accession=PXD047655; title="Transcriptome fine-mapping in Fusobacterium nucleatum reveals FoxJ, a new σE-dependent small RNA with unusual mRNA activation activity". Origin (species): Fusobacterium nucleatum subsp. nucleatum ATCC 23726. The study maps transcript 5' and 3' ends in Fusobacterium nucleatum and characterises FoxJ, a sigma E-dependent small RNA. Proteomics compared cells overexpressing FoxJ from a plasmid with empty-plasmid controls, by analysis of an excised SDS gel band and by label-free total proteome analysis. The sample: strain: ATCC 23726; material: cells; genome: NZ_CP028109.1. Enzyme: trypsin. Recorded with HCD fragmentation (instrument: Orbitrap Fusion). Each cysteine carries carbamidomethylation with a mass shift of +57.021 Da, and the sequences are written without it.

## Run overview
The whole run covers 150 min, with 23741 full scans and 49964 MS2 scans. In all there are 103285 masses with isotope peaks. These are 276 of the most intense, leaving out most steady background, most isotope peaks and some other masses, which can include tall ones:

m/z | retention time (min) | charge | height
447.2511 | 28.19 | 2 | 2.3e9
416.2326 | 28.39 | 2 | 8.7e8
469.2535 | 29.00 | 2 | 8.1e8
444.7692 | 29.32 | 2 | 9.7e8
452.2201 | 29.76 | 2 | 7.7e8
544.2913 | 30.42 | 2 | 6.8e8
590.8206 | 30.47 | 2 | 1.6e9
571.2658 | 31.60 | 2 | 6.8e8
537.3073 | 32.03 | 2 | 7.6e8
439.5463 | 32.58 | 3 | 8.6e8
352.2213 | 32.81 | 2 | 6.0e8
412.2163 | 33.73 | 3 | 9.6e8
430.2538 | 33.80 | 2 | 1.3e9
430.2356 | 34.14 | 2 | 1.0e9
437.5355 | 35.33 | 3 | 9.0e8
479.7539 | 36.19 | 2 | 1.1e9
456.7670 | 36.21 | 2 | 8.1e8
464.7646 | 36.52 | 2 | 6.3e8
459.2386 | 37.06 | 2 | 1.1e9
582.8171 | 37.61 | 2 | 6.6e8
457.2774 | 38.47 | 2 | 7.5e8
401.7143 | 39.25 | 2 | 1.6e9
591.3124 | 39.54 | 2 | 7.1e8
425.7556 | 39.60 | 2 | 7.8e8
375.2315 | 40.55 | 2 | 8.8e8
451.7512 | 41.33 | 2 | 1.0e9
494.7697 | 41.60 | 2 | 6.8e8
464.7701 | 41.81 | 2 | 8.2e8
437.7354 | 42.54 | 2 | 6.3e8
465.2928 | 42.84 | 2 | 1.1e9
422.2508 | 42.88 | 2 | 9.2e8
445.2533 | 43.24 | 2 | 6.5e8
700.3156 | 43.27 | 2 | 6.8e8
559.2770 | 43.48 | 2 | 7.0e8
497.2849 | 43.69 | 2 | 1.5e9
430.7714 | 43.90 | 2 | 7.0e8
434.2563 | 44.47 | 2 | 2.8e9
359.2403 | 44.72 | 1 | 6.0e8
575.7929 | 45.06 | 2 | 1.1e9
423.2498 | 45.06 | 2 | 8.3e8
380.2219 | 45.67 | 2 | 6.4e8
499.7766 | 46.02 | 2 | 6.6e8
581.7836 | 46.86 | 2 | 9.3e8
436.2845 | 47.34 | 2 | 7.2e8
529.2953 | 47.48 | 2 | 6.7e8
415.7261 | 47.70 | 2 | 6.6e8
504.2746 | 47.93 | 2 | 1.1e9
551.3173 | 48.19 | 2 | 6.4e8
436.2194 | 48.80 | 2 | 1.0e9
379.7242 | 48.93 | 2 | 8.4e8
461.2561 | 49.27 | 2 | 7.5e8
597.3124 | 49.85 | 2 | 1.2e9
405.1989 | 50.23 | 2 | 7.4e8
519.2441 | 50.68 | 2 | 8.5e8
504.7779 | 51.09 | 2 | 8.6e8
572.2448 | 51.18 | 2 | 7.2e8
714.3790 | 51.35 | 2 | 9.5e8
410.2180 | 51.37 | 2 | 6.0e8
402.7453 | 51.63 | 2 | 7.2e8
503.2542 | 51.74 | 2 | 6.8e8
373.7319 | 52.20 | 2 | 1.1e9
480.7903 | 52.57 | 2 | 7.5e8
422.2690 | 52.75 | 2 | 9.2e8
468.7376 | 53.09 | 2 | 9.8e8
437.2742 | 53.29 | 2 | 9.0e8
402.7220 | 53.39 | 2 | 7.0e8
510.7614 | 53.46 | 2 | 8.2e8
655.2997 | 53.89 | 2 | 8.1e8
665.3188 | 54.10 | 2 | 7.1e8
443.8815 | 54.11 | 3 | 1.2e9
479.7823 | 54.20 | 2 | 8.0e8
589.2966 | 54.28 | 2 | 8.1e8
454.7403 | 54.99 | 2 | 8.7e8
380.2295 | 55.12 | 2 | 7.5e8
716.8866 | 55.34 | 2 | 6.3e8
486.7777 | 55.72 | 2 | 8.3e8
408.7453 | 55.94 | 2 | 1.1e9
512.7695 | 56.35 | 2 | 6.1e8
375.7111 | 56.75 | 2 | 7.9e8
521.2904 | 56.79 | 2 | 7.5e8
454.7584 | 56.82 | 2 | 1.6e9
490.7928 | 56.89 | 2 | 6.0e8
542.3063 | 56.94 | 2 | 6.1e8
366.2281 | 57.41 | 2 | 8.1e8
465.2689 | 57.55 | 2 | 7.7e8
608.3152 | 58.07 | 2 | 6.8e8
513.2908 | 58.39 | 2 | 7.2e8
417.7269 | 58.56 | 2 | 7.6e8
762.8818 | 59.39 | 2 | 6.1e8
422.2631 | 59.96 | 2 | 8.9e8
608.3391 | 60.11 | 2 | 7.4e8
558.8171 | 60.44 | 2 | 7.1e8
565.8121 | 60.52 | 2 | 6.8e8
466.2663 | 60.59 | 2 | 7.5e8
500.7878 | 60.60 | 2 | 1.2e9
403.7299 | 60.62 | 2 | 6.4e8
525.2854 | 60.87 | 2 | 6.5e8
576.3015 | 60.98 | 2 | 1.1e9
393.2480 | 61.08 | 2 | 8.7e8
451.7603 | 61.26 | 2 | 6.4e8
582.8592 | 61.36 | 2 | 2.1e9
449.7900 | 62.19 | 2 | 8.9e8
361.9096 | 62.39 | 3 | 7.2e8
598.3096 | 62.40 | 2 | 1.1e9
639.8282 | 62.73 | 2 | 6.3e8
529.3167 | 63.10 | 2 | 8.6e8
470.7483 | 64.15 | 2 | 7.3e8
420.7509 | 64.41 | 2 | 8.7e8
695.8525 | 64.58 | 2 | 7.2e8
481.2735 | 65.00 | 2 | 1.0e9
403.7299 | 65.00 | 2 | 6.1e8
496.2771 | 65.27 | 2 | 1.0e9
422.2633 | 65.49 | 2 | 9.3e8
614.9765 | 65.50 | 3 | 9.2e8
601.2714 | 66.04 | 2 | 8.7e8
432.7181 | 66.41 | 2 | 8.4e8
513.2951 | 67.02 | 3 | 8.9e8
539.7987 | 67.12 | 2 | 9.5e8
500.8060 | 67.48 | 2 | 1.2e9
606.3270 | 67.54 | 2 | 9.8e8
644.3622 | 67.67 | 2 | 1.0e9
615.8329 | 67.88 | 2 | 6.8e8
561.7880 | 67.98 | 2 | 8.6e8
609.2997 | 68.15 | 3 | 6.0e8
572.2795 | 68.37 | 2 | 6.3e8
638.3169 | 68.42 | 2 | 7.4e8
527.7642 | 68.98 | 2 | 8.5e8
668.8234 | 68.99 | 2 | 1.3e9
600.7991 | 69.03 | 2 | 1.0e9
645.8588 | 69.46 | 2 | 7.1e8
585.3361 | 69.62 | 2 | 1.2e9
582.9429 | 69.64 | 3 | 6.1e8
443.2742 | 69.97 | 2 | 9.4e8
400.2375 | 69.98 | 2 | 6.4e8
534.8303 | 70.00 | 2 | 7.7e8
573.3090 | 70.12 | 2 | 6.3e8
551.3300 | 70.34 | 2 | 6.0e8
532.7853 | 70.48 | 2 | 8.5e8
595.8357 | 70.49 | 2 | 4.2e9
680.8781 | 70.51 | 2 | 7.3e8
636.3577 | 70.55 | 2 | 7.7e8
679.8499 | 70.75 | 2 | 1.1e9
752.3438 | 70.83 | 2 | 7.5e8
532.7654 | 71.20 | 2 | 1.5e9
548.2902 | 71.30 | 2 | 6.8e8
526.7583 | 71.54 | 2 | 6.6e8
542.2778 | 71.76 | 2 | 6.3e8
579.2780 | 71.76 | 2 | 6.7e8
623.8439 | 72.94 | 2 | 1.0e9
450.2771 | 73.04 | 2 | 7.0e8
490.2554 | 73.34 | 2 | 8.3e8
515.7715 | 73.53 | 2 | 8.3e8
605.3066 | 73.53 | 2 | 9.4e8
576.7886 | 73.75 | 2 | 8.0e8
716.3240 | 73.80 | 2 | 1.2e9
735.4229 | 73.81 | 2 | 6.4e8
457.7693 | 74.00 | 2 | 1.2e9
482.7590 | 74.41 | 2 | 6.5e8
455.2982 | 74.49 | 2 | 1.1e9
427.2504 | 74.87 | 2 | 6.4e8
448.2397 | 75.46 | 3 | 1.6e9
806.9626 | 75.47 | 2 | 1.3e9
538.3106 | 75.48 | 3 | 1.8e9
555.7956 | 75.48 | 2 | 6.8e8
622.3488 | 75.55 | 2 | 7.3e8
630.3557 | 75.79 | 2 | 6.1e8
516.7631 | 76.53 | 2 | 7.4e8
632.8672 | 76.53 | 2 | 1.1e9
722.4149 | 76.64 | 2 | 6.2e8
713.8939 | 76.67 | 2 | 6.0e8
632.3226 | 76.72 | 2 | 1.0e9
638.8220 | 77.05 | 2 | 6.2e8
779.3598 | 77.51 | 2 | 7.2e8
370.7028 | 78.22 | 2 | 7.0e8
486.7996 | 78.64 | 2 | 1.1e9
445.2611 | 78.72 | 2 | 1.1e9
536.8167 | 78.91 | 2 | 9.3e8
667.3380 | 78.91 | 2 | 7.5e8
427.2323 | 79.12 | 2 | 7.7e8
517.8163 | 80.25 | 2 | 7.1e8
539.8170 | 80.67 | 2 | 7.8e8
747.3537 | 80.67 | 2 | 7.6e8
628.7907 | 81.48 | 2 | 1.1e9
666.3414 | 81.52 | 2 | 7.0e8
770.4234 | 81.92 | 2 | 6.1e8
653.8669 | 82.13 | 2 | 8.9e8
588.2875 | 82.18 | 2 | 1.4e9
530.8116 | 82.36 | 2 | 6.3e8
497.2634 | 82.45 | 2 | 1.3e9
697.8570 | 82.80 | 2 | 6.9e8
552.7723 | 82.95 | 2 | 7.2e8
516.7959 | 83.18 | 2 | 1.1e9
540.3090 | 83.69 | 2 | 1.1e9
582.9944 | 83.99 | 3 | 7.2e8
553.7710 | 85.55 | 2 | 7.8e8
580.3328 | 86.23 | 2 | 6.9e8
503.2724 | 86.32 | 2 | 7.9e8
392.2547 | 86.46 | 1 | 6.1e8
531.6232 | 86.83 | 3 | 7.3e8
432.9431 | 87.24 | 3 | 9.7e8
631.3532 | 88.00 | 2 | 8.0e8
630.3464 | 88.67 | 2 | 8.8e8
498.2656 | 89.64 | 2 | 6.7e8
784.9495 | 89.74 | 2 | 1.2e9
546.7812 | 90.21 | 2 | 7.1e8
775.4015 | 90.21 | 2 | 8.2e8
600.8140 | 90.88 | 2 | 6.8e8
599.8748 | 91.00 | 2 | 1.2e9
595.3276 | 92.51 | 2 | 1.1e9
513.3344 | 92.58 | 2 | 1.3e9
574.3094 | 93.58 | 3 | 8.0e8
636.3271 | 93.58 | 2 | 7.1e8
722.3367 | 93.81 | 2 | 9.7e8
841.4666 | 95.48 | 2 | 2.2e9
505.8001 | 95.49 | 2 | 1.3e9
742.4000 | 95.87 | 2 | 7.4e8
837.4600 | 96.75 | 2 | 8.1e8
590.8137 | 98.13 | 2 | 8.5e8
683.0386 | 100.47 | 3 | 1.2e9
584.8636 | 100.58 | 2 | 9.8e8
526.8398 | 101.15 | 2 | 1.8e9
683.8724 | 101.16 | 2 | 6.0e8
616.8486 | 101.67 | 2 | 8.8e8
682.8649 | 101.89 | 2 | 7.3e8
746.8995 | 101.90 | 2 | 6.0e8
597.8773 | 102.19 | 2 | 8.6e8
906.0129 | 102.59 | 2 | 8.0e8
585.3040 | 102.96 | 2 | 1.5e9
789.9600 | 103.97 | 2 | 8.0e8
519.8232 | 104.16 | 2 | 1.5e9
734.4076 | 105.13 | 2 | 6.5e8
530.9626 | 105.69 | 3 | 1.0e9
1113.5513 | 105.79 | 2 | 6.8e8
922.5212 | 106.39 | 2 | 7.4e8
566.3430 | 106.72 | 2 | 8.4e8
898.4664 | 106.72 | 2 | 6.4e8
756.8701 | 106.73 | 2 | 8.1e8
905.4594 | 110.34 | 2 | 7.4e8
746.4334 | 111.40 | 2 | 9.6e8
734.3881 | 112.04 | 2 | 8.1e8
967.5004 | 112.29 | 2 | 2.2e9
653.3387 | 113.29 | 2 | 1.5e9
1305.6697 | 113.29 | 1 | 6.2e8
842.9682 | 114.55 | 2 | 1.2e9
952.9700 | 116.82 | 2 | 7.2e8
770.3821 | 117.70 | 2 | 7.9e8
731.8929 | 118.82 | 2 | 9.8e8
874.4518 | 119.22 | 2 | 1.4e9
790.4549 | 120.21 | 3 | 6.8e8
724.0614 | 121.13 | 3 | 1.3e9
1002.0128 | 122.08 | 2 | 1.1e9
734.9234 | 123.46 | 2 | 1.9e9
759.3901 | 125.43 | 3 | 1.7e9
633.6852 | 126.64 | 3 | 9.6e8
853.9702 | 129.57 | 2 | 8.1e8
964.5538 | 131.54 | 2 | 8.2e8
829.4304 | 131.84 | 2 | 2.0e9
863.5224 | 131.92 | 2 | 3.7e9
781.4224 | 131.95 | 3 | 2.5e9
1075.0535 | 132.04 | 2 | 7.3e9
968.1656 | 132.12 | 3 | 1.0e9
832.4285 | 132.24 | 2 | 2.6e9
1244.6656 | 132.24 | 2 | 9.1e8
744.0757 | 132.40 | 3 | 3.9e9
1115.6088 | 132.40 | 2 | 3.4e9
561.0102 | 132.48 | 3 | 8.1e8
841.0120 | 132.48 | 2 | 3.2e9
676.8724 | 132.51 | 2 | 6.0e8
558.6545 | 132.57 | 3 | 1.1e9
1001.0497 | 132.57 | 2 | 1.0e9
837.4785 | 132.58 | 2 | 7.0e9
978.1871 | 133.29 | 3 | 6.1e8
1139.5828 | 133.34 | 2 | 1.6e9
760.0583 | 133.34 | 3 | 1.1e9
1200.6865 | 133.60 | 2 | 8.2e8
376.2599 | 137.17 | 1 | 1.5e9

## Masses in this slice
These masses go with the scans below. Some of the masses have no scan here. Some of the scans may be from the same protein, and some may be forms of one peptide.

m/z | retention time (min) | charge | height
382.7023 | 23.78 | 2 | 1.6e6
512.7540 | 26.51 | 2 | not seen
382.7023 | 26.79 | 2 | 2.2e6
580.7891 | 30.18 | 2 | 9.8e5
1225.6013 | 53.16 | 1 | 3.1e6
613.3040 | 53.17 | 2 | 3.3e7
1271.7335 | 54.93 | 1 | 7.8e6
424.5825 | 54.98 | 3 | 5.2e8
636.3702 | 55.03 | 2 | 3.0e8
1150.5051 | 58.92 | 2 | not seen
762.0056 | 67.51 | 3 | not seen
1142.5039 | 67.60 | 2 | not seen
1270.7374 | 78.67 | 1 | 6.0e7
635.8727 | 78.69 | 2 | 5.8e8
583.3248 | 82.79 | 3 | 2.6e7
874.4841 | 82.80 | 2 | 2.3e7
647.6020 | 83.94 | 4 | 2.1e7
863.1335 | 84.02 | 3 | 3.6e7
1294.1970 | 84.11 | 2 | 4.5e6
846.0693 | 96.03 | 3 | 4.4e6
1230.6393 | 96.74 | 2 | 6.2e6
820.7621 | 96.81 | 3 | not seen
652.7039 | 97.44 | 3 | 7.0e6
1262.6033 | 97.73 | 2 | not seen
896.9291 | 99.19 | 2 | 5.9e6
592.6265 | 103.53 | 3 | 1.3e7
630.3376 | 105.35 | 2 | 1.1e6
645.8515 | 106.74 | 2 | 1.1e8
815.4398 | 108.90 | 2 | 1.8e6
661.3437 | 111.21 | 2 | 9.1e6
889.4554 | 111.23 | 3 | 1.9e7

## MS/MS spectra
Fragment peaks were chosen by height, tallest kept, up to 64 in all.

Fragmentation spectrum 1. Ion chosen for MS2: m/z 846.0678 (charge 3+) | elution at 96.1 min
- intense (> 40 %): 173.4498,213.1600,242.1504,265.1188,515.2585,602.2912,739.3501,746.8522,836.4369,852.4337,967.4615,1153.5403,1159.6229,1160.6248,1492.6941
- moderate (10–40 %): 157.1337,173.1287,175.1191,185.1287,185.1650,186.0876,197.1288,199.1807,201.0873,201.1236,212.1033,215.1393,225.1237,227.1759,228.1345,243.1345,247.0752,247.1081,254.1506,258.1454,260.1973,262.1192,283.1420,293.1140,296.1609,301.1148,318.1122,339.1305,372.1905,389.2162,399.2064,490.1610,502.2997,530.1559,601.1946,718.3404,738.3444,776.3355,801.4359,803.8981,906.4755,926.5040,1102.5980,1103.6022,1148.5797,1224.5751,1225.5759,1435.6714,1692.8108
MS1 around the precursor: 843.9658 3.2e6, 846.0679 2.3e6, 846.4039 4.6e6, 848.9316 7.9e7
Fragment matches:
y1	175.1191
y4	515.2585
y5	602.2912
y6	739.3501
y7	852.4337
y8	967.4615
y9	1153.5403
y10	1224.5751
y12	1435.6714
y12^2	718.3404
y13	1492.6941
y13^2	746.8522
y15	1692.8108
b2	242.1504
y13-NH3^2	738.3444
b2-NH3	225.1237
int AI-CO	157.1337
int IS-CO	173.1287
int AI	185.1287
int QG	186.0876
int IS	201.1236
int PN	212.1033
int DM	247.0752
int SIG	258.1454
int PNA	283.1420
int QGD	301.1148
int MDA	318.1122
y10 M+1	1225.5759
Top candidate: IQGDMDAISIGPNAWDLHSPNER [very high, 99%]
From: Cytosol non-specific dipeptidase (FN1804, Q8RI32)

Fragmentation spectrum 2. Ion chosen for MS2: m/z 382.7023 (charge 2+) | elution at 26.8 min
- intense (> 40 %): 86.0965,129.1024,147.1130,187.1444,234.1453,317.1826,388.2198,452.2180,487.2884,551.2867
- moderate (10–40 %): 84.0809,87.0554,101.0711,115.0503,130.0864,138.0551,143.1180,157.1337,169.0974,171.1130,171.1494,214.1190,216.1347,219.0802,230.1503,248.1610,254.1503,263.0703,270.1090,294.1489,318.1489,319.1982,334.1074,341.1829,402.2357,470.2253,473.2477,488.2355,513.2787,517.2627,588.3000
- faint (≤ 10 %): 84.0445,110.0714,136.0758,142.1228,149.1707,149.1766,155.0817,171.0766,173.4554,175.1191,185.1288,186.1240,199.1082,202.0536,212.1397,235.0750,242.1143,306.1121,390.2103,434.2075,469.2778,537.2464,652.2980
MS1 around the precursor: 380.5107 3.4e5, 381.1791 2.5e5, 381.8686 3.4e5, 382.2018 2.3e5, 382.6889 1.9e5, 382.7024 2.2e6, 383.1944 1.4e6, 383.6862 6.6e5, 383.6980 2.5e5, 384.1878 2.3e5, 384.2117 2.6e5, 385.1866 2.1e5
Fragment matches:
y1	147.1130
y2	234.1453
y4	452.2180
y5	551.2867
b2	115.0503
b3	214.1190
y1-H2O	129.1024
y1-NH3	130.0864
y2-H2O	216.1347
y3-CH4SO	317.1826
y4-CH4SO	388.2198
y4-H2O	434.2075
y5-CH4SO	487.2884
a2	87.0554
a3	186.1240
int AM(+15.99)S	306.1121
int VAM(+15.99)	318.1489
Imm-K-NH3	84.0809
Top candidate: GGVVAM(+15.99)SK [moderate, 80%] or something unlisted [very low, 20%]
From: 3-oxoacyl-[acyl-carrier-protein] reductase (fabG, D5RE93), if the peptide is right

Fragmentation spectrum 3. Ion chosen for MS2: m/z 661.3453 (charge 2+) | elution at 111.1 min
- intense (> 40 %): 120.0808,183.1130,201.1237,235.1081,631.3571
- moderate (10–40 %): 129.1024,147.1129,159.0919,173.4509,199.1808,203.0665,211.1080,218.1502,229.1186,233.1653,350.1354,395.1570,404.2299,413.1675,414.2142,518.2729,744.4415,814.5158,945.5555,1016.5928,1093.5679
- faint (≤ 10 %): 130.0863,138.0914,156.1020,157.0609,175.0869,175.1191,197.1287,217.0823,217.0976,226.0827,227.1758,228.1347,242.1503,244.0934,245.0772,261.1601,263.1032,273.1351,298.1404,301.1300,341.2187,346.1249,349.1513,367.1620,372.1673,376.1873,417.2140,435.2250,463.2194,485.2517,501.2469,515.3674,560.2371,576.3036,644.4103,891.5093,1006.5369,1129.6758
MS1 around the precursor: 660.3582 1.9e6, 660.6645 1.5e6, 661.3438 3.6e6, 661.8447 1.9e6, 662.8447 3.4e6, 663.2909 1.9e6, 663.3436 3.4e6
Fragment matches:
y1	147.1129
y2	218.1502
y3	404.2299
y4	518.2729
y5	631.3571
y6	744.4415
y7	891.5093
y8	1006.5369
y9	1093.5679
b2	229.1186
y1-H2O	129.1024
y1-NH3	130.0863
y4-NH3	501.2469
b2-H2O	211.1080
b3-H2O	298.1404
b4-H2O	413.1675
b5-H2O	560.2371
a2	201.1237
int IL-CO	199.1808
int SD	203.0665
int IL	227.1758
int LN	228.1347
int FI-CO	233.1653
int DF-CO	235.1081
int FI	261.1601
int DF	263.1032
int NW-CO	273.1351
int NW	301.1300
int ILN	341.2187
int SDF	350.1354
int NWA	372.1673
int DFI	376.1873
int LNW	414.2142
int SDFI	463.2194
int LNWA	485.2517
Imm-F	120.0808
Imm-W	159.0919
Top candidate: EVSDFILNWAK [very high, 99%]
From: Cytosol non-specific dipeptidase (FN1804, Q8RI32)

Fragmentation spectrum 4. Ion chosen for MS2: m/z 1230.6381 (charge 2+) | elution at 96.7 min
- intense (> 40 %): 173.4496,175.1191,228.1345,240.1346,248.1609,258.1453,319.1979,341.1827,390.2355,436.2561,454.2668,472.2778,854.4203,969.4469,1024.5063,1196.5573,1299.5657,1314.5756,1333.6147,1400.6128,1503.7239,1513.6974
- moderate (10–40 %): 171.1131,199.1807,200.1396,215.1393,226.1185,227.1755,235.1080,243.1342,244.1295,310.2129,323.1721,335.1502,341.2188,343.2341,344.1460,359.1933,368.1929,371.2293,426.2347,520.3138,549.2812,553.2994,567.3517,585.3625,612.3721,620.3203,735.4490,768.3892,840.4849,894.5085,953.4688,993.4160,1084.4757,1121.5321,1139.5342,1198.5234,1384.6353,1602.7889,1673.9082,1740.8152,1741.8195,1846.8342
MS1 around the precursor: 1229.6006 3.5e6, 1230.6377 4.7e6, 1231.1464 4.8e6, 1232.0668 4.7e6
Fragment matches:
y2	248.1609
y3	319.1979
y4	390.2355
y5	553.2994
y7	768.3892
y9	953.4688
y10	1024.5063
y11	1139.5342
y12	1196.5573
y13	1333.6147
y15	1503.7239
y16	1602.7889
b3	258.1453
b4	371.2293
b5	472.2778
b6	585.3625
y11-H2O	1121.5321
b3-H2O	240.1346
b5-H2O	454.2668
b6-H2O	567.3517
b9-H2O	840.4849
a4	343.2341
int GL	171.1131
int II-CO	199.1807
int IT	215.1393
int AAT-H2O	226.1185
int II	227.1755
int YA	235.1080
int AAT	244.1295
Top candidate: GSIITLSSVVGLHGN(+0.98)AGQTNYAATK [very high, 99%]
From: 3-oxoacyl-[acyl-carrier-protein] reductase (fabG, D5RE93)

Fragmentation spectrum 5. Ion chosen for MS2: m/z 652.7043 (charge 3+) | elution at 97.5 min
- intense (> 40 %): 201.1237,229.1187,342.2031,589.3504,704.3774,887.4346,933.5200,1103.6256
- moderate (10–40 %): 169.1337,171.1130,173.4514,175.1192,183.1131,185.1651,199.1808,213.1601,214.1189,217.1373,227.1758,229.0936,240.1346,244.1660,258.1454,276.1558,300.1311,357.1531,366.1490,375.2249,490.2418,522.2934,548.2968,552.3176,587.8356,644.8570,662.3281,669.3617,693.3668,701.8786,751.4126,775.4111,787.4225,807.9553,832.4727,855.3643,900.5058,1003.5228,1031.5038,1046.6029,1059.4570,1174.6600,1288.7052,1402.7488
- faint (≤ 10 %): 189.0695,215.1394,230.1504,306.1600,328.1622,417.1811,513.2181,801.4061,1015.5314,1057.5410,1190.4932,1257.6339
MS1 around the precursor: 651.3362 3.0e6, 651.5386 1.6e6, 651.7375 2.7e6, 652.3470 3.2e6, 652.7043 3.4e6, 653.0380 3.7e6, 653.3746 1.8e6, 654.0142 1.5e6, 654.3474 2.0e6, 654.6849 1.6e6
Fragment matches:
y1	175.1192
y2	306.1600
y5	589.3504
y6	704.3774
y7	832.4727
y8	933.5200
y9	1046.6029
y10	1103.6256
y10^2	552.3176
y11	1174.6600
y11^2	587.8356
y12	1288.7052
y12^2	644.8570
y13	1402.7488
y13^2	701.8786
y14^2	751.4126
y15^2	807.9553
b2	229.1187
b3	342.2031
y13-NH3^2	693.3668
a2	201.1237
int GI	171.1130
int LV-CO	185.1651
int IL-CO	199.1808
int LV	213.1601
int VN	214.1189
int IT	215.1394
int IL	227.1758
int NN	229.0936
int TK	230.1504
int NNA	300.1311
int VNN	328.1622
int NNAG	357.1531
Top candidate: IDILVNNAGITKDGLLMR [very high, 99%]
From: 3-oxoacyl-[acyl-carrier-protein] reductase (fabG, D5RE93)
Probable co-eluting peptide: LMGFSYDWER (2+, m/z 652.29): y3 490.2418, y6 855.3643, y8 1059.4570, y9 1190.4932

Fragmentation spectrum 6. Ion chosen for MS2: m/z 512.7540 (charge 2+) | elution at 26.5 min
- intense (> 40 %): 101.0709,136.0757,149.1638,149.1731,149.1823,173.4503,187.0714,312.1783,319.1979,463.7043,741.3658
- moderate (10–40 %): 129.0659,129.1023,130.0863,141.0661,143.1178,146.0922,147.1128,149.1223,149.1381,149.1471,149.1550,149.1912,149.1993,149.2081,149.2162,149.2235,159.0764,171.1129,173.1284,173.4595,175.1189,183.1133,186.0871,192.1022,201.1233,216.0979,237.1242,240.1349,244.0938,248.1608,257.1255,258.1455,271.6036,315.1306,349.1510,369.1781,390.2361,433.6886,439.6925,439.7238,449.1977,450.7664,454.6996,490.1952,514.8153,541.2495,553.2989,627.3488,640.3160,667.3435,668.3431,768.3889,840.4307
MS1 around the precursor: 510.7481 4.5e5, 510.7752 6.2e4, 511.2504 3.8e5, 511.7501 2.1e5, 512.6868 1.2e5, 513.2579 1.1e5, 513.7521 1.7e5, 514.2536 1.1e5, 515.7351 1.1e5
Relative to scan 4, this peptide measures about 1435.77 Da lighter. The peaks in common include that scan's y2, y3, y4, y5 and y7.
Fragment matches:
y1	147.1128
y2	248.1608
y3	319.1979
y4	390.2361
y5	553.2989
y6	667.3435
y7	768.3889
b2	129.0659
b3	257.1255
y1-H2O	129.1023
y1-NH3	130.0863
y8-H2O^2	439.7238
a2	101.0709
int NYA	349.1510
Imm-Y	136.0757
Top candidate: AGQTNYAATK [very high, 99%]
From: 3-oxoacyl-[acyl-carrier-protein] reductase (fabG, D5RE93)

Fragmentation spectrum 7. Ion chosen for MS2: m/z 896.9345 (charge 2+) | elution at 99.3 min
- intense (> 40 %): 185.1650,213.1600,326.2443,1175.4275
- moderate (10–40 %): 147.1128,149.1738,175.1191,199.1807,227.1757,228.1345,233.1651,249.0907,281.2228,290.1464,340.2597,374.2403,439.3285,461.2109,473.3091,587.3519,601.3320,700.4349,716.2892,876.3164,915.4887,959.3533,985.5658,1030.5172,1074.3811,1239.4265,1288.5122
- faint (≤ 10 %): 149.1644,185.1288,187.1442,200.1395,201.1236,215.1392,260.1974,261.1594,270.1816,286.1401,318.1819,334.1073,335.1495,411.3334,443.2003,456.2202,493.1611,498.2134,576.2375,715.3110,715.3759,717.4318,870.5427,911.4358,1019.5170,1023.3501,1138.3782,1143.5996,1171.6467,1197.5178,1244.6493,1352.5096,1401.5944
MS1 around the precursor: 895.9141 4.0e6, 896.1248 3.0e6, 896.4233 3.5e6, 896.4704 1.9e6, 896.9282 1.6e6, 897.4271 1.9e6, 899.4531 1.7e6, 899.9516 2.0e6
Fragment matches:
y1	147.1128
y2	260.1974
y3	374.2403
y4	473.3091
y5	587.3519
y6	700.4349
y8	870.5427
y9	985.5658
y10	1171.6467
b2	249.0907
b4	493.1611
b12-NH3	1401.5944
Top candidate: M(+15.99)TEDQWDAVINVNLK selected as M+1 [very high, 99%]
From: 3-oxoacyl-[acyl-carrier-protein] reductase (fabG, D5RE93)

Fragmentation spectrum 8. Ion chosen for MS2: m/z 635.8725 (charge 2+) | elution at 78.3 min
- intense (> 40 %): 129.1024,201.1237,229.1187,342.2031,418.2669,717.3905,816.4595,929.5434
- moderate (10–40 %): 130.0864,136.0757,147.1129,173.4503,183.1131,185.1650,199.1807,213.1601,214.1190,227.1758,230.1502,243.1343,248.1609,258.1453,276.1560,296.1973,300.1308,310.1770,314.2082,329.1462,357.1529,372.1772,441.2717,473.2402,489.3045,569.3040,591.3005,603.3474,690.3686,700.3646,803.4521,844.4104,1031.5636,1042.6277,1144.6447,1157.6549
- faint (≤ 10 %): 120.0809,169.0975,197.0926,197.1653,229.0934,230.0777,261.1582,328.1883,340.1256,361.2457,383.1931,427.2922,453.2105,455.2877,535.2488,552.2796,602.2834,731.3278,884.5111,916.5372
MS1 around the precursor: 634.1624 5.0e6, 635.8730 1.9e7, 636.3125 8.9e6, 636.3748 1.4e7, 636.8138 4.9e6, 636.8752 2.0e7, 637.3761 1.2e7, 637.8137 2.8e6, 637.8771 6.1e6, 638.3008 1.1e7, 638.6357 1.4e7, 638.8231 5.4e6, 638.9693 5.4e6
Relative to scan 5, this peptide measures about 685.36 Da lighter. Shared peaks include that scan's b2 and b3. Shifted by that mass: that scan's y7 to 147.1129 (y1 here), y8 to 248.1609 (y2 here), y9 to 361.2457 (y3 here), y10 to 418.2669 (y4 here), y11 to 489.3045 (y5 here).
Fragment matches:
y1	147.1129
y2	248.1609
y3	361.2457
y4	418.2669
y5	489.3045
y6	603.3474
y7	717.3905
y8	816.4595
y9	929.5434
y10	1042.6277
y11	1157.6549
b2	229.1187
b3	342.2031
b4	455.2877
y1-H2O	129.1024
y1-NH3	130.0864
y2-H2O	230.1502
y7-NH3	700.3646
a2	201.1237
a3	314.2082
a4	427.2922
int LV-CO	185.1650
int IL-CO	199.1807
int LV	213.1601
int IL	227.1758
int NN	229.0934
int NNA	300.1308
int NNAG	357.1529
int DILV	441.2717
Top candidate: IDILVNNAGITK [very high, 99%]
From: 3-oxoacyl-[acyl-carrier-protein] reductase (fabG, D5RE93)
Probable co-eluting peptide: VNDVLEEYYK (2+, m/z 636.31): b2 214.1190, y2 310.1770, b3 329.1462, y3 473.2402, y4 602.2834, y5 731.3278, y6 844.4104

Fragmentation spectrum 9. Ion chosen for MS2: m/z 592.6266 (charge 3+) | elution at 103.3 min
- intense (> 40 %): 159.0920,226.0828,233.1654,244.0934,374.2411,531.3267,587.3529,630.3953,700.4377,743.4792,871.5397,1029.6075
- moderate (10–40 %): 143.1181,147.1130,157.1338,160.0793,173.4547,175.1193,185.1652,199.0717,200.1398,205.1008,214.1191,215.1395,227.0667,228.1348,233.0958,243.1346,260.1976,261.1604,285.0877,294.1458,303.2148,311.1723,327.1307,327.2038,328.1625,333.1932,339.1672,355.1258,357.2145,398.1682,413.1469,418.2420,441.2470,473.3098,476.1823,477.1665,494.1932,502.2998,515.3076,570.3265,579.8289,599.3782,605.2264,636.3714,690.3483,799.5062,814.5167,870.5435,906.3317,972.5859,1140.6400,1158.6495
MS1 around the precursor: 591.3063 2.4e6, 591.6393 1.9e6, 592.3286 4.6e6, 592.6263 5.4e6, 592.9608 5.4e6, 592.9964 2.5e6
Fragment matches:
y1	147.1130
y2	260.1976
y3	374.2411
y4	473.3098
y5	587.3529
y6	700.4377
y7	799.5062
y8	870.5435
b2	233.0958
b4	477.1665
b5	605.2264
b7	906.3317
y3-NH3	357.2145
y5-NH3	570.3265
a2	205.1008
int VIN	327.2038
int NVN	328.1625
int INVN	441.2470
Imm-W	159.0920
Top candidate: MTEDQWDAVINVNLK [very high, 99%]
From: 3-oxoacyl-[acyl-carrier-protein] reductase (fabG, D5RE93)

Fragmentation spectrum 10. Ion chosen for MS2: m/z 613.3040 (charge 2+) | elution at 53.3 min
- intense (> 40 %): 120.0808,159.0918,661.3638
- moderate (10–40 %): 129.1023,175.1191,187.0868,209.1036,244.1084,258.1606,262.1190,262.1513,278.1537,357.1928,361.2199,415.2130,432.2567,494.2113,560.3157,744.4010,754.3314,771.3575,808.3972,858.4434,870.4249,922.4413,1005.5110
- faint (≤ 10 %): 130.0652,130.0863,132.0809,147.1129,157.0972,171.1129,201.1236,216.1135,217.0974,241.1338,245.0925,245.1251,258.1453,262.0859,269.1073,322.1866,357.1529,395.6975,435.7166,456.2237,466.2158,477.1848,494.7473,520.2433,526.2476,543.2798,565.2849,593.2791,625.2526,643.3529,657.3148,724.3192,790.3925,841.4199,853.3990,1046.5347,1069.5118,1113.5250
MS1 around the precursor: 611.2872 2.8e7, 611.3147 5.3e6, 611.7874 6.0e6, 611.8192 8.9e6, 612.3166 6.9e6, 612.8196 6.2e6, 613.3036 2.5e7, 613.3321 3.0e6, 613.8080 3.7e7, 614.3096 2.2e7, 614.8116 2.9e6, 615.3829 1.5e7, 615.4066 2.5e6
Fragment matches:
y1	175.1191
y2	262.1513
y3	361.2199
y4	432.2567
y5	560.3157
y6	661.3638
y7	808.3972
y8	922.4413
y9	1069.5118
b2	157.0972
y2-NH3	245.1251
y6-H2O	643.3529
y7-CH4SO	744.4010
y7-H2O	790.3925
y7-H2O^2	395.6975
y8-CH4SO	858.4434
y9-CH4SO	1005.5110
a2	129.1023
int AVS	258.1453
Imm-F	120.0808
Top candidate: GVFNM(+15.99)TQAVSR [very high, 99%]
From: 3-oxoacyl-[acyl-carrier-protein] reductase (fabG, D5RE93)
Probable co-eluting peptide: LGWVNNQHMK (2+, m/z 613.81): y1 147.1129, b2 171.1129, y2 278.1537, b3 357.1928, y3 415.2130, y5 657.3148, y6 771.3575, y7 870.4249, y9 1113.5250

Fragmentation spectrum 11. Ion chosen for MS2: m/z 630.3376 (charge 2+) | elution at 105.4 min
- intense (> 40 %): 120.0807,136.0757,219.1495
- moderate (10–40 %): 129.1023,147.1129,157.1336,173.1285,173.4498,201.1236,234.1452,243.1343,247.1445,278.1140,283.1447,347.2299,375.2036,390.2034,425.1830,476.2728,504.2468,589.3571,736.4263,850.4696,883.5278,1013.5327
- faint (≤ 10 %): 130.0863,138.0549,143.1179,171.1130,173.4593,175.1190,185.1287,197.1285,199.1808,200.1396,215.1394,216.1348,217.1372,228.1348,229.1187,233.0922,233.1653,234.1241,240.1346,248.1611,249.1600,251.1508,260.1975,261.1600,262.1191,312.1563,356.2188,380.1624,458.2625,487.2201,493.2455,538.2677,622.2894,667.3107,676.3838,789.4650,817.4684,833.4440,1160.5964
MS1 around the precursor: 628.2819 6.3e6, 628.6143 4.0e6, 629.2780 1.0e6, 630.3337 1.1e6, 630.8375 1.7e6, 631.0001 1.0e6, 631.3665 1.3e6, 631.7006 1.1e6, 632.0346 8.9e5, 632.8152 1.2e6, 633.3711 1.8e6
Fragment matches:
y1	147.1129
y2	234.1452
y3	347.2299
y4	476.2728
y5	589.3571
y6	736.4263
y7	850.4696
y8	1013.5327
y9	1160.5964
b2	247.1445
y1-H2O	129.1023
y1-NH3	130.0863
y2-H2O	216.1348
y4-H2O	458.2625
y7-NH3	833.4440
a2	219.1495
int IS-CO	173.1285
int IS	201.1236
int LE-CO	215.1394
int FL-CO	233.1653
int NF-CO	234.1241
int LE	243.1343
int FL	261.1600
int NF	262.1191
int YN	278.1140
int LEI	356.2188
int NFL	375.2036
int FLE	390.2034
int FYN	425.1830
int NFLE	504.2468
int YNFL	538.2677
Imm-F	120.0807
Imm-Y	136.0757
Top candidate: VFYNFLEISK [very high, 99%]
From: Cytosol non-specific dipeptidase (FN1804, Q8RI32)

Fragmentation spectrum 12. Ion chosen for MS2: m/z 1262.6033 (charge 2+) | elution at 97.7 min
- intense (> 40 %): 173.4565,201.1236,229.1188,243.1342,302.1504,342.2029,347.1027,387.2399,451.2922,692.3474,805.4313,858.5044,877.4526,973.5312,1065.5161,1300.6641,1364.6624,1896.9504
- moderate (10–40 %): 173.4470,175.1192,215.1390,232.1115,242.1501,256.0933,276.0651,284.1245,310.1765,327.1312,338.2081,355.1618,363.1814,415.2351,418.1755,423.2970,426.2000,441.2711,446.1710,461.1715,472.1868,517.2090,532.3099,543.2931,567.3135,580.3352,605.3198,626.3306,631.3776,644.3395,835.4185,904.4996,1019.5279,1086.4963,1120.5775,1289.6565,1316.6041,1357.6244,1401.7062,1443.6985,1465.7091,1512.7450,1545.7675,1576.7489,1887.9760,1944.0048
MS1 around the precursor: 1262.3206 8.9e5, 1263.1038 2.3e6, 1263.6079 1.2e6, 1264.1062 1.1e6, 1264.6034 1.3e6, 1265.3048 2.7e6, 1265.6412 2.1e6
Fragment matches:
y5	605.3198
y6	692.3474
y7	805.4313
y8	904.4996
y9	1019.5279
y10	1120.5775
y12	1364.6624
y13	1465.7091
b3	347.1027
b4	446.1710
b5	517.2090
y12-CH4SO	1300.6641
y13-CH4SO	1401.7062
y14-NH3	1576.7489
y18-CH4SO	1944.0048
a4	418.1755
Top candidate: AN(+0.98)CVAPGFIQTPM(+15.99)TDVLSEDTIK [very high, 98%]
From: 3-oxoacyl-[acyl-carrier-protein] reductase (fabG, D5RE93)

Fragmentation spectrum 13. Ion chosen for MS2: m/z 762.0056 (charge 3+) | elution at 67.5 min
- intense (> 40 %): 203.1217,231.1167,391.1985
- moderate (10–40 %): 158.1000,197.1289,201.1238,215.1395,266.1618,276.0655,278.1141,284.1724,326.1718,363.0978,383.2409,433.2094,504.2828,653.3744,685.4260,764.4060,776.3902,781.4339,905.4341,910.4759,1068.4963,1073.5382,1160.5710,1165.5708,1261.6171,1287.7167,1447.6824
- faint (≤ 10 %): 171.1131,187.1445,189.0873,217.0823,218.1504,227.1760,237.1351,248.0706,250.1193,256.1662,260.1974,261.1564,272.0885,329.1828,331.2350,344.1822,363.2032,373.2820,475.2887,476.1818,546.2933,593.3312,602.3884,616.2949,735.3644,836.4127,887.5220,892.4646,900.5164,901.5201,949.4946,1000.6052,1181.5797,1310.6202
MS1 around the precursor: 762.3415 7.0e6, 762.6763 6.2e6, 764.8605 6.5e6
Fragment matches:
y2	284.1724
y3	383.2409
y6	653.3744
y7	781.4339
y8	910.4759
y9	1073.5382
y10	1160.5710
y11	1261.6171
y13	1447.6824
b2	231.1167
y2-H2O	266.1618
y7-NH3	764.4060
y8-H2O	892.4646
a2	203.1217
int SCD	363.0978
int ISCD	476.1818
Top candidate: MVISCDMGETSYEQGNVVHK [very high, 99%]
From: 3-oxoacyl-[acyl-carrier-protein] reductase (fabG, D5RE93)

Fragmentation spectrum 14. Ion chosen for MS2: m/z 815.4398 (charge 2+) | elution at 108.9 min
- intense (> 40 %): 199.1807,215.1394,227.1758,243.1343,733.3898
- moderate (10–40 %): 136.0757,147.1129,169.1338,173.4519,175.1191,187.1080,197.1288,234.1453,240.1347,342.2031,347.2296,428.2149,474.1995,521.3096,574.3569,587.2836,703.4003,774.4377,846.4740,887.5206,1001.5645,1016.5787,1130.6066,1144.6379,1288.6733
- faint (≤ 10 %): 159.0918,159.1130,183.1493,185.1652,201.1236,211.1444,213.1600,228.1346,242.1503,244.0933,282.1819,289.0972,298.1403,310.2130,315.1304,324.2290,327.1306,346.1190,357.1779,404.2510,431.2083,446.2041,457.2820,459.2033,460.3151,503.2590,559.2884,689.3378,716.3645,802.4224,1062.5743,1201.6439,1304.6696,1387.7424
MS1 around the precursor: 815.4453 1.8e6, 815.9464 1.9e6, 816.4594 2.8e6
Fragment matches:
y1	147.1129
y2	234.1453
y3	347.2296
y4	460.3151
y5	574.3569
y6	703.4003
y7	774.4377
y8	887.5206
y9	1001.5645
y10	1130.6066
y11	1201.6439
y12	1288.6733
y13	1387.7424
b2	243.1343
b3	342.2031
a2	215.1394
int AEN	315.1304
int ENL	357.1779
int AENL	428.2149
Top candidate: IEVSAENLAENLLSK [very high, 99%]
From: Cytosol non-specific dipeptidase (FN1804, Q8RI32)

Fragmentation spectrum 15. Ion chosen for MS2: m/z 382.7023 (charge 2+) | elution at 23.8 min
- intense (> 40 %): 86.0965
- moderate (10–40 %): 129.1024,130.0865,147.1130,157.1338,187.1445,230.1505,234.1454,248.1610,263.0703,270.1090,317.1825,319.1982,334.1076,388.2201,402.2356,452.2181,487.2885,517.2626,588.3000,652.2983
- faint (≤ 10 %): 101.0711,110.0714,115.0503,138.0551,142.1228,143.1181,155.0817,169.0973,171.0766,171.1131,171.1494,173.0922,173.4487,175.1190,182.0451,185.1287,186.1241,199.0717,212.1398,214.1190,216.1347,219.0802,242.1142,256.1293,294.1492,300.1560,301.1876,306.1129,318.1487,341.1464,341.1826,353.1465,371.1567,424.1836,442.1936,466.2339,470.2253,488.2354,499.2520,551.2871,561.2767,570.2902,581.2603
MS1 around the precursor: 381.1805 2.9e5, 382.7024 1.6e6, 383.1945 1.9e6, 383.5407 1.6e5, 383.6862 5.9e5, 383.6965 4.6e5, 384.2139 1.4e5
Fragment matches:
y1	147.1130
y2	234.1454
y4	452.2181
y5	551.2871
b2	115.0503
b3	214.1190
y1-H2O	129.1024
y1-NH3	130.0865
y2-H2O	216.1347
y3-CH4SO	317.1825
y4-CH4SO	388.2201
y5-CH4SO	487.2885
a3	186.1241
Top candidate: GGVVAM(+15.99)SK [moderate, 80%] or something unlisted [very low, 20%]
From: 3-oxoacyl-[acyl-carrier-protein] reductase (fabG, D5RE93), if the peptide is right
Probable co-eluting peptide: LADM(+15.99)ATK (2+, m/z 383.19): b2 185.1287, y2 248.1610, b3 300.1560, y3 319.1982, y4 466.2339, y5 581.2603, y6 652.2983

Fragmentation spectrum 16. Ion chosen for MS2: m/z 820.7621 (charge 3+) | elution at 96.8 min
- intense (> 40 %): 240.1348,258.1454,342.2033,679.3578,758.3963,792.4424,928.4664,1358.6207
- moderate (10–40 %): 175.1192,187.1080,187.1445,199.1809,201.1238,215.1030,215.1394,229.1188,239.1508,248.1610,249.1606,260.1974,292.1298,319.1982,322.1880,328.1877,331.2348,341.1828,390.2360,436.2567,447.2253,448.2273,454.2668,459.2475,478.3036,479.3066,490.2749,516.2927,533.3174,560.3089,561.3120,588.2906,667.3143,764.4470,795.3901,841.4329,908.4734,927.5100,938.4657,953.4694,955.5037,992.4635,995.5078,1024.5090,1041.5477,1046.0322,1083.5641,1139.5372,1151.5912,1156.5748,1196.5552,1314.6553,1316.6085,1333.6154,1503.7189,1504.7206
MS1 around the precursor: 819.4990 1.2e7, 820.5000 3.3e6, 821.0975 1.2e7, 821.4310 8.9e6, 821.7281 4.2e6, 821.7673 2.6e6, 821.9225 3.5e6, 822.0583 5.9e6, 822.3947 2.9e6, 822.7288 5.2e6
The same neutral mass as scan 4, in a different charge state and at about the same time. Recurring here: that scan's y3, y4, y9, y10, y11, y12, y13 and y15.
Fragment matches:
y2	248.1610
y3	319.1982
y4	390.2360
y9	953.4694
y10	1024.5090
y11	1139.5372
y12	1196.5552
y13	1333.6154
y13^2	667.3143
y15	1503.7189
y19^2	938.4657
b3	258.1454
y4-NH3^2	187.1080
b3-H2O	240.1348
b5-H2O	454.2668
y15 M+1	1504.7206
Top candidate: GSIITLSSVVGLHGN(+0.98)AGQTNYAATK [high, 90%]
From: 3-oxoacyl-[acyl-carrier-protein] reductase (fabG, D5RE93)

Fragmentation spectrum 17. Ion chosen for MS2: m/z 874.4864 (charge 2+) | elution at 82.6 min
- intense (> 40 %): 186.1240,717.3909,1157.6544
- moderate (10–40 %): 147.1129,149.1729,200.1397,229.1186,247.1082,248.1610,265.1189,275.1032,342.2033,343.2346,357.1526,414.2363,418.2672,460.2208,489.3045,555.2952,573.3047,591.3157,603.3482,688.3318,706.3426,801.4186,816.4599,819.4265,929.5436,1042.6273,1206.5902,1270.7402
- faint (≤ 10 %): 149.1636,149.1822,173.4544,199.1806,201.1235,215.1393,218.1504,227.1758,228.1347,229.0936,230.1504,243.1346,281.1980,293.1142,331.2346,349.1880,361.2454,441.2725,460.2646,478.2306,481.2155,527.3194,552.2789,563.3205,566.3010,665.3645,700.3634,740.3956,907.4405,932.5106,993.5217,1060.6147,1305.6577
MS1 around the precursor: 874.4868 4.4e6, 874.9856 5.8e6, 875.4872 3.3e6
Compared with scan 8, this peptide measures about 477.23 Da heavier. Recurring here: that scan's y4, y5, y6, y7, y8, y9, y10 and y11. Moved by the same mass: scan 8's b2 to 706.3426 (b6 here), b3 to 819.4265 (b7 here), b4 to 932.5106 (b8 here).
Fragment matches:
y1	147.1129
y2	248.1610
y3	361.2454
y4	418.2672
y5	489.3045
y6	603.3482
y7	717.3909
y8	816.4599
y9	929.5436
y10	1042.6273
y11	1157.6544
y12	1270.7402
b2	293.1142
b4	478.2306
b5	591.3157
b6	706.3426
b7	819.4265
b8	932.5106
y2-H2O	230.1504
y3-H2O	343.2346
y7-NH3	700.3634
b2-H2O	275.1032
b4-H2O	460.2208
b6-H2O	688.3318
a2	265.1189
a5	563.3205
int GK	186.1240
int IL-CO	199.1806
int ID-CO	201.1235
int IT	215.1393
int IL	227.1758
int NN	229.0936
int ID	229.1186
int IDI	342.2033
int YGK	349.1880
int NNAG	357.1526
int GKID	414.2363
int DILV	441.2725
Top candidate: EYGKIDILVNNAGITK [very high, 99%]
From: 3-oxoacyl-[acyl-carrier-protein] reductase (fabG, D5RE93)

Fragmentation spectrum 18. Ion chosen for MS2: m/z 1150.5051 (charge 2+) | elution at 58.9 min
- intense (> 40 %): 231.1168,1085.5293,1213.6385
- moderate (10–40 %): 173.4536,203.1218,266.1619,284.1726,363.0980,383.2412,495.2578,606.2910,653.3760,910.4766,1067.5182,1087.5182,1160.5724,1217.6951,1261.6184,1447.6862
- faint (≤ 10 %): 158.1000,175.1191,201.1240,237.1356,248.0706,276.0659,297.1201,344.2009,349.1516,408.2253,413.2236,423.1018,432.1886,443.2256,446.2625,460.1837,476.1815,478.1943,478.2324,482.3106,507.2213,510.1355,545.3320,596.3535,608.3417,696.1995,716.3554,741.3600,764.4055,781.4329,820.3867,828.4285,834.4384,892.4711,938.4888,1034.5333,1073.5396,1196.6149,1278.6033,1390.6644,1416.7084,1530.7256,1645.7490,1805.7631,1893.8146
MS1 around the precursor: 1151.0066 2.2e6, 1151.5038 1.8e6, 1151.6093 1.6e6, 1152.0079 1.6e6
Compared with scan 13, this peptide measures about 16.00 Da heavier. Recurring here: that scan's y3, y6, y7, y8, y9, y10, y11 and y13.
Fragment matches:
y2	284.1726
y3	383.2412
y4	482.3106
y5	596.3535
y6	653.3760
y7	781.4329
y8	910.4766
y9	1073.5396
y10	1160.5724
y11	1261.6184
y12	1390.6644
y13	1447.6862
b2	231.1168
b3	344.2009
y2-H2O	266.1619
y7-NH3	764.4055
y8-H2O	892.4711
y14-CH4SO	1530.7256
y15-CH4SO	1645.7490
b4-H2O	413.2236
a2	203.1218
int SCD	363.0980
int CDM(+15.99)	423.1018
int ISCD	476.1815
int YEQG	478.1943
int SCDM(+15.99)	510.1355
Top candidate: MVISCDM(+15.99)GETSYEQGNVVHK [very high, 99%]
From: 3-oxoacyl-[acyl-carrier-protein] reductase (fabG, D5RE93)

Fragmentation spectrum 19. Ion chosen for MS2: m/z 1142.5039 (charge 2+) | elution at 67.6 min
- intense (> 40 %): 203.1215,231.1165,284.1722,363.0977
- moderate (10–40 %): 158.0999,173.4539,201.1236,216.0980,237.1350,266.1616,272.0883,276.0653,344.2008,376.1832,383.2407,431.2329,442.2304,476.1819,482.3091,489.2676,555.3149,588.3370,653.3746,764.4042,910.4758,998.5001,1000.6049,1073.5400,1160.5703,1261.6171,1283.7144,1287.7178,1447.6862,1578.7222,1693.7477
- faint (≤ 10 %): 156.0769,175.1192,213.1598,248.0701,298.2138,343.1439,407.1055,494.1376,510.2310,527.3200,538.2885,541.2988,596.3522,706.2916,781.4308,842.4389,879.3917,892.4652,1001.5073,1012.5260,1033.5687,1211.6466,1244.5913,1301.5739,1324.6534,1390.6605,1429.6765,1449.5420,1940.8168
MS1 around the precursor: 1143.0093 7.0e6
Same neutral mass as scan 13, at another charge and at about the same time. Shared peaks include scan 13's y3, y6, y7, y8, y9, y10, y11 and y13.
Fragment matches:
y2	284.1722
y3	383.2407
y4	482.3091
y5	596.3522
y6	653.3746
y7	781.4308
y8	910.4758
y9	1073.5400
y10	1160.5703
y11	1261.6171
y12	1390.6605
y13	1447.6862
y14	1578.7222
y15	1693.7477
y17	1940.8168
b2	231.1165
b3	344.2008
b4	431.2329
b6	706.2916
y2-H2O	266.1616
y7-NH3	764.4042
y8-H2O	892.4652
y11-NH3	1244.5913
y13-H2O	1429.6765
a2	203.1215
int IS	201.1236
int VI	213.1598
int VH	237.1350
int SC	248.0701
int CD	276.0653
int SCD	363.0977
int CDM	407.1055
int ISCD	476.1819
int SCDM	494.1376
Top candidate: MVISCDMGETSYEQGNVVHK [very high, 99%]
From: 3-oxoacyl-[acyl-carrier-protein] reductase (fabG, D5RE93)

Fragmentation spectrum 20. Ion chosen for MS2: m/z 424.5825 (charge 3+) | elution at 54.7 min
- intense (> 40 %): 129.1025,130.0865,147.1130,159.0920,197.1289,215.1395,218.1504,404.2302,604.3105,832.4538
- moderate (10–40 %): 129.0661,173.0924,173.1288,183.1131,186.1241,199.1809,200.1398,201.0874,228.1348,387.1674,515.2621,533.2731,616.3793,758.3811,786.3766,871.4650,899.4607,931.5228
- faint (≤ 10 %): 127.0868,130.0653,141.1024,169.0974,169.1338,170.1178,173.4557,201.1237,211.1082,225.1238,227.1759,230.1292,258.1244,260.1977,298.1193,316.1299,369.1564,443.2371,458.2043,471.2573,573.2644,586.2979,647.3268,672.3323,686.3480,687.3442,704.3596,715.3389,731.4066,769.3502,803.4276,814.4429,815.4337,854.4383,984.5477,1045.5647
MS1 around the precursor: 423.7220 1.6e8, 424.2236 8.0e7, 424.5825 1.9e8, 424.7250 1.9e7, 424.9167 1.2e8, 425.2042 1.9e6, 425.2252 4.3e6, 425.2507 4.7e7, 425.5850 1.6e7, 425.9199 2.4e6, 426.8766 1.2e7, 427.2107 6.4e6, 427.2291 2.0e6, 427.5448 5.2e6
Fragment matches:
y1	147.1130
y2	260.1977
y5	616.3793
y6	731.4066
y7	832.4538
y8	931.5228
y9	1045.5647
b2	227.1759
b8^2	471.2573
y1-H2O	129.1025
y1-NH3	130.0865
y7-H2O	814.4429
y7-NH3	815.4337
a2	199.1809
Top candidate: ILNVTDREAIK [very high, 99%]
From: 3-oxoacyl-[acyl-carrier-protein] reductase (fabG, D5RE93)

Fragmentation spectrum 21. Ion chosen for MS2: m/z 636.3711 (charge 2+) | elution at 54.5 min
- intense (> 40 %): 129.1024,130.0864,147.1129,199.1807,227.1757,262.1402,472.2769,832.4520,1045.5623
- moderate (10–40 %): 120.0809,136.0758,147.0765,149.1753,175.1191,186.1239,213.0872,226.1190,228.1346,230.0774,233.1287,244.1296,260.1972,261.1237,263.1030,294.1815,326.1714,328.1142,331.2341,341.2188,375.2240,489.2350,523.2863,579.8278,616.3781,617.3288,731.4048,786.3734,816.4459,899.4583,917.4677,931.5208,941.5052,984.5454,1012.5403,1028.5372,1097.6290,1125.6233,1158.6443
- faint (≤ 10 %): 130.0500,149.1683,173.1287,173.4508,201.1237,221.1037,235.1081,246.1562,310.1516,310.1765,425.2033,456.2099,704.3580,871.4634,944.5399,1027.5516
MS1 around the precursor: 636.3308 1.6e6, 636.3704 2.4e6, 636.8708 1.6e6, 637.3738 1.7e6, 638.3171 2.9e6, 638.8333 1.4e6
The same neutral mass as scan 20, in a different charge state and at about the same time. Shared peaks include scan 20's b2, y1, y2, y5, y6, y7, y8 and y9.
Fragment matches:
y1	147.1129
y2	260.1972
y3	331.2341
y5	616.3781
y6	731.4048
y7	832.4520
y8	931.5208
y9	1045.5623
y9^2	523.2863
y10	1158.6443
y10^2	579.8278
b2	227.1757
b3	341.2188
b8	941.5052
b9	1012.5403
b10	1125.6233
y1-H2O	129.1024
y1-NH3	130.0864
y9-H2O	1027.5516
y9-NH3	1028.5372
a2	199.1807
a9	984.5454
a10	1097.6290
int VT-CO	173.1287
int VT	201.1237
int LN	228.1346
Top candidate: ILNVTDREAIK [very high, 99%]
From: 3-oxoacyl-[acyl-carrier-protein] reductase (fabG, D5RE93)

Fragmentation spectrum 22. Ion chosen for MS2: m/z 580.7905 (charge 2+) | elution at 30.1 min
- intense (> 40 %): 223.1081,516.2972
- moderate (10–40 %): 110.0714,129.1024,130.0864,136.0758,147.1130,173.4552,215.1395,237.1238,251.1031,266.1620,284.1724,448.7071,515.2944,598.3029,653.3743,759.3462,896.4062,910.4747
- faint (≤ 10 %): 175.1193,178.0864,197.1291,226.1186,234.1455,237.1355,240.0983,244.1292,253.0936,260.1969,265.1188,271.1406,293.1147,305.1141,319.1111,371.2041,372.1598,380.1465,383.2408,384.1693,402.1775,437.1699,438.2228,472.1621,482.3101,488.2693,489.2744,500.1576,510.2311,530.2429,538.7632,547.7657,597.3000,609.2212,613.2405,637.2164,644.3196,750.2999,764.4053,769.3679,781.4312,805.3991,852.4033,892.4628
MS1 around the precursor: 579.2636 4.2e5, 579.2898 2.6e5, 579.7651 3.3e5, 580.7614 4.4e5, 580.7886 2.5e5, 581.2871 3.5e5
Compared with scan 19, the neutral mass is about 1123.43 Da lighter. Recurring here: that scan's y2, y3, y4, y6, y7 and y8.
Fragment matches:
y1	147.1130
y2	284.1724
y3	383.2408
y4	482.3101
y6	653.3743
y7	781.4312
y8	910.4747
b2	251.1031
b3	380.1465
y1-H2O	129.1024
y1-NH3	130.0864
y2-H2O	266.1620
y7-NH3	764.4053
y8-H2O	892.4628
a2	223.1081
int VH	237.1355
int YE-CO	265.1188
int GNV	271.1406
int YE	293.1147
Imm-H	110.0714
Imm-Y	136.0758
Top candidate: SYEQGNVVHK [very high, 99%]
From: 3-oxoacyl-[acyl-carrier-protein] reductase (fabG, D5RE93)

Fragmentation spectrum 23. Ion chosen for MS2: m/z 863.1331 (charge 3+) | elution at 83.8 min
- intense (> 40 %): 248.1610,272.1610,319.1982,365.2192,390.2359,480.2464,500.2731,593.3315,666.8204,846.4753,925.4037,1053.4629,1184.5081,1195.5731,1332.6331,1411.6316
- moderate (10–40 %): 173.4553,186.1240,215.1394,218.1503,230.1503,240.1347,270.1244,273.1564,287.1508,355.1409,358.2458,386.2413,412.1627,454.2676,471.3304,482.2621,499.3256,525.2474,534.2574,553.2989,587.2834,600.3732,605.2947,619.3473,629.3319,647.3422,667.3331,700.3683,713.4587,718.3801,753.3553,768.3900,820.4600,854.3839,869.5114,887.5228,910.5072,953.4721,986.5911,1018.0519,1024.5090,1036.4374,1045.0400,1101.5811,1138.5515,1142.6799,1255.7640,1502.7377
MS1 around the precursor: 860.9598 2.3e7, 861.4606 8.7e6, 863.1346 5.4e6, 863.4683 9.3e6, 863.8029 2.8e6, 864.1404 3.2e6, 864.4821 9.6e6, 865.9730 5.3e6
Compared with scan 6, this peptide measures about 1562.88 Da heavier. Recurring here: that scan's y2, y3, y4, y5 and y7.
Fragment matches:
y2	248.1610
y3	319.1982
y4	390.2359
y5	553.2989
y7	768.3900
y9	953.4721
y10	1024.5090
y11	1138.5515
y12	1195.5731
y13	1332.6331
y13^2	666.8204
y15	1502.7377
y21^2	1045.0400
y22^2	1101.5811
b2	186.1240
b3	273.1564
b4	386.2413
b5	499.3256
b6	600.3732
b7	713.4587
b9	887.5228
b10	986.5911
b12	1142.6799
b13	1255.7640
b18^2	846.4753
b19^2	910.5072
b21^2	1018.0519
y2-H2O	230.1503
b9-H2O	869.5114
a4	358.2458
a5	471.3304
int IT	215.1394
Top candidate: KGSIITLSSVVGLHGNAGQTNYAATK [very high, 99%]
From: 3-oxoacyl-[acyl-carrier-protein] reductase (fabG, D5RE93)

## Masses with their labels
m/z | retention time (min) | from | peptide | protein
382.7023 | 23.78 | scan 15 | GGVVAM(+15.99)SK (uncertain) | fabG, if the peptide is right
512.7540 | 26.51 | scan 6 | AGQTNYAATK | fabG
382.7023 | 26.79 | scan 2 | GGVVAM(+15.99)SK (uncertain) | fabG, if the peptide is right
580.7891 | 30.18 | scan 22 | SYEQGNVVHK | fabG
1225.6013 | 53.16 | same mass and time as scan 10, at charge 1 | GVFNM(+15.99)TQAVSR | fabG
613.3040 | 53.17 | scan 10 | GVFNM(+15.99)TQAVSR | fabG
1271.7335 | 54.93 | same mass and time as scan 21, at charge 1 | ILNVTDREAIK | fabG
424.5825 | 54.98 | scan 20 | ILNVTDREAIK | fabG
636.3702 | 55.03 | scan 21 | ILNVTDREAIK | fabG
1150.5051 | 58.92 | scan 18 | MVISCDM(+15.99)GETSYEQGNVVHK | fabG
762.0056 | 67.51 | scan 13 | MVISCDMGETSYEQGNVVHK | fabG
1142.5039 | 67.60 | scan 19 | MVISCDMGETSYEQGNVVHK | fabG
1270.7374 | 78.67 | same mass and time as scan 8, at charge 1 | IDILVNNAGITK | fabG
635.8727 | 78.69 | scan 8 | IDILVNNAGITK | fabG
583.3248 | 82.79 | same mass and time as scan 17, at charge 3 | EYGKIDILVNNAGITK | fabG
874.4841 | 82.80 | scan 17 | EYGKIDILVNNAGITK | fabG
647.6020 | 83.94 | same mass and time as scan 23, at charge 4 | KGSIITLSSVVGLHGNAGQTNYAATK | fabG
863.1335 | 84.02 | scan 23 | KGSIITLSSVVGLHGNAGQTNYAATK | fabG
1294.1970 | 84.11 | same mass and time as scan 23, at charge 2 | KGSIITLSSVVGLHGNAGQTNYAATK | fabG
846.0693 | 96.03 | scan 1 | IQGDMDAISIGPNAWDLHSPNER | Cytosol non-specific dipeptidase (Q8RI32)
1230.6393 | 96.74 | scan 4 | GSIITLSSVVGLHGN(+0.98)AGQTNYAATK | fabG
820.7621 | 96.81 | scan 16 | GSIITLSSVVGLHGN(+0.98)AGQTNYAATK | fabG
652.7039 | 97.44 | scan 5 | IDILVNNAGITKDGLLMR | fabG
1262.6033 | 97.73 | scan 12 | AN(+0.98)CVAPGFIQTPM(+15.99)TDVLSEDTIK | fabG
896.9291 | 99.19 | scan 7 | M(+15.99)TEDQWDAVINVNLK selected as M+1 | fabG
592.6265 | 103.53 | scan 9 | MTEDQWDAVINVNLK | fabG
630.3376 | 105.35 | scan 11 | VFYNFLEISK | Cytosol non-specific dipeptidase (Q8RI32)
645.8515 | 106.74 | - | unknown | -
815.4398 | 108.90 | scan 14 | IEVSAENLAENLLSK | Cytosol non-specific dipeptidase (Q8RI32)
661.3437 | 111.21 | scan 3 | EVSDFILNWAK | Cytosol non-specific dipeptidase (Q8RI32)
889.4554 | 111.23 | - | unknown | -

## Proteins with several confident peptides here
- Scans 1, 3, 11 and 14: 4 peptides of Cytosol non-specific dipeptidase (FN1804, Q8RI32). These scans cover residues 14-23, 33-43, 303-317 and 443-465 of its 486 residues.
- Scans 4, 5, 6, 7, 8, 9, 10, 12, 13, 16, 17, 18, 19, 20, 21, 22 and 23: 12 peptides of 3-oxoacyl-[acyl-carrier-protein] reductase (fabG, D5RE93). These scans cover residues 37-67, 76-123, 130-155 and 176-198 of its 243 residues. Scans 2 and 15 may belong here too.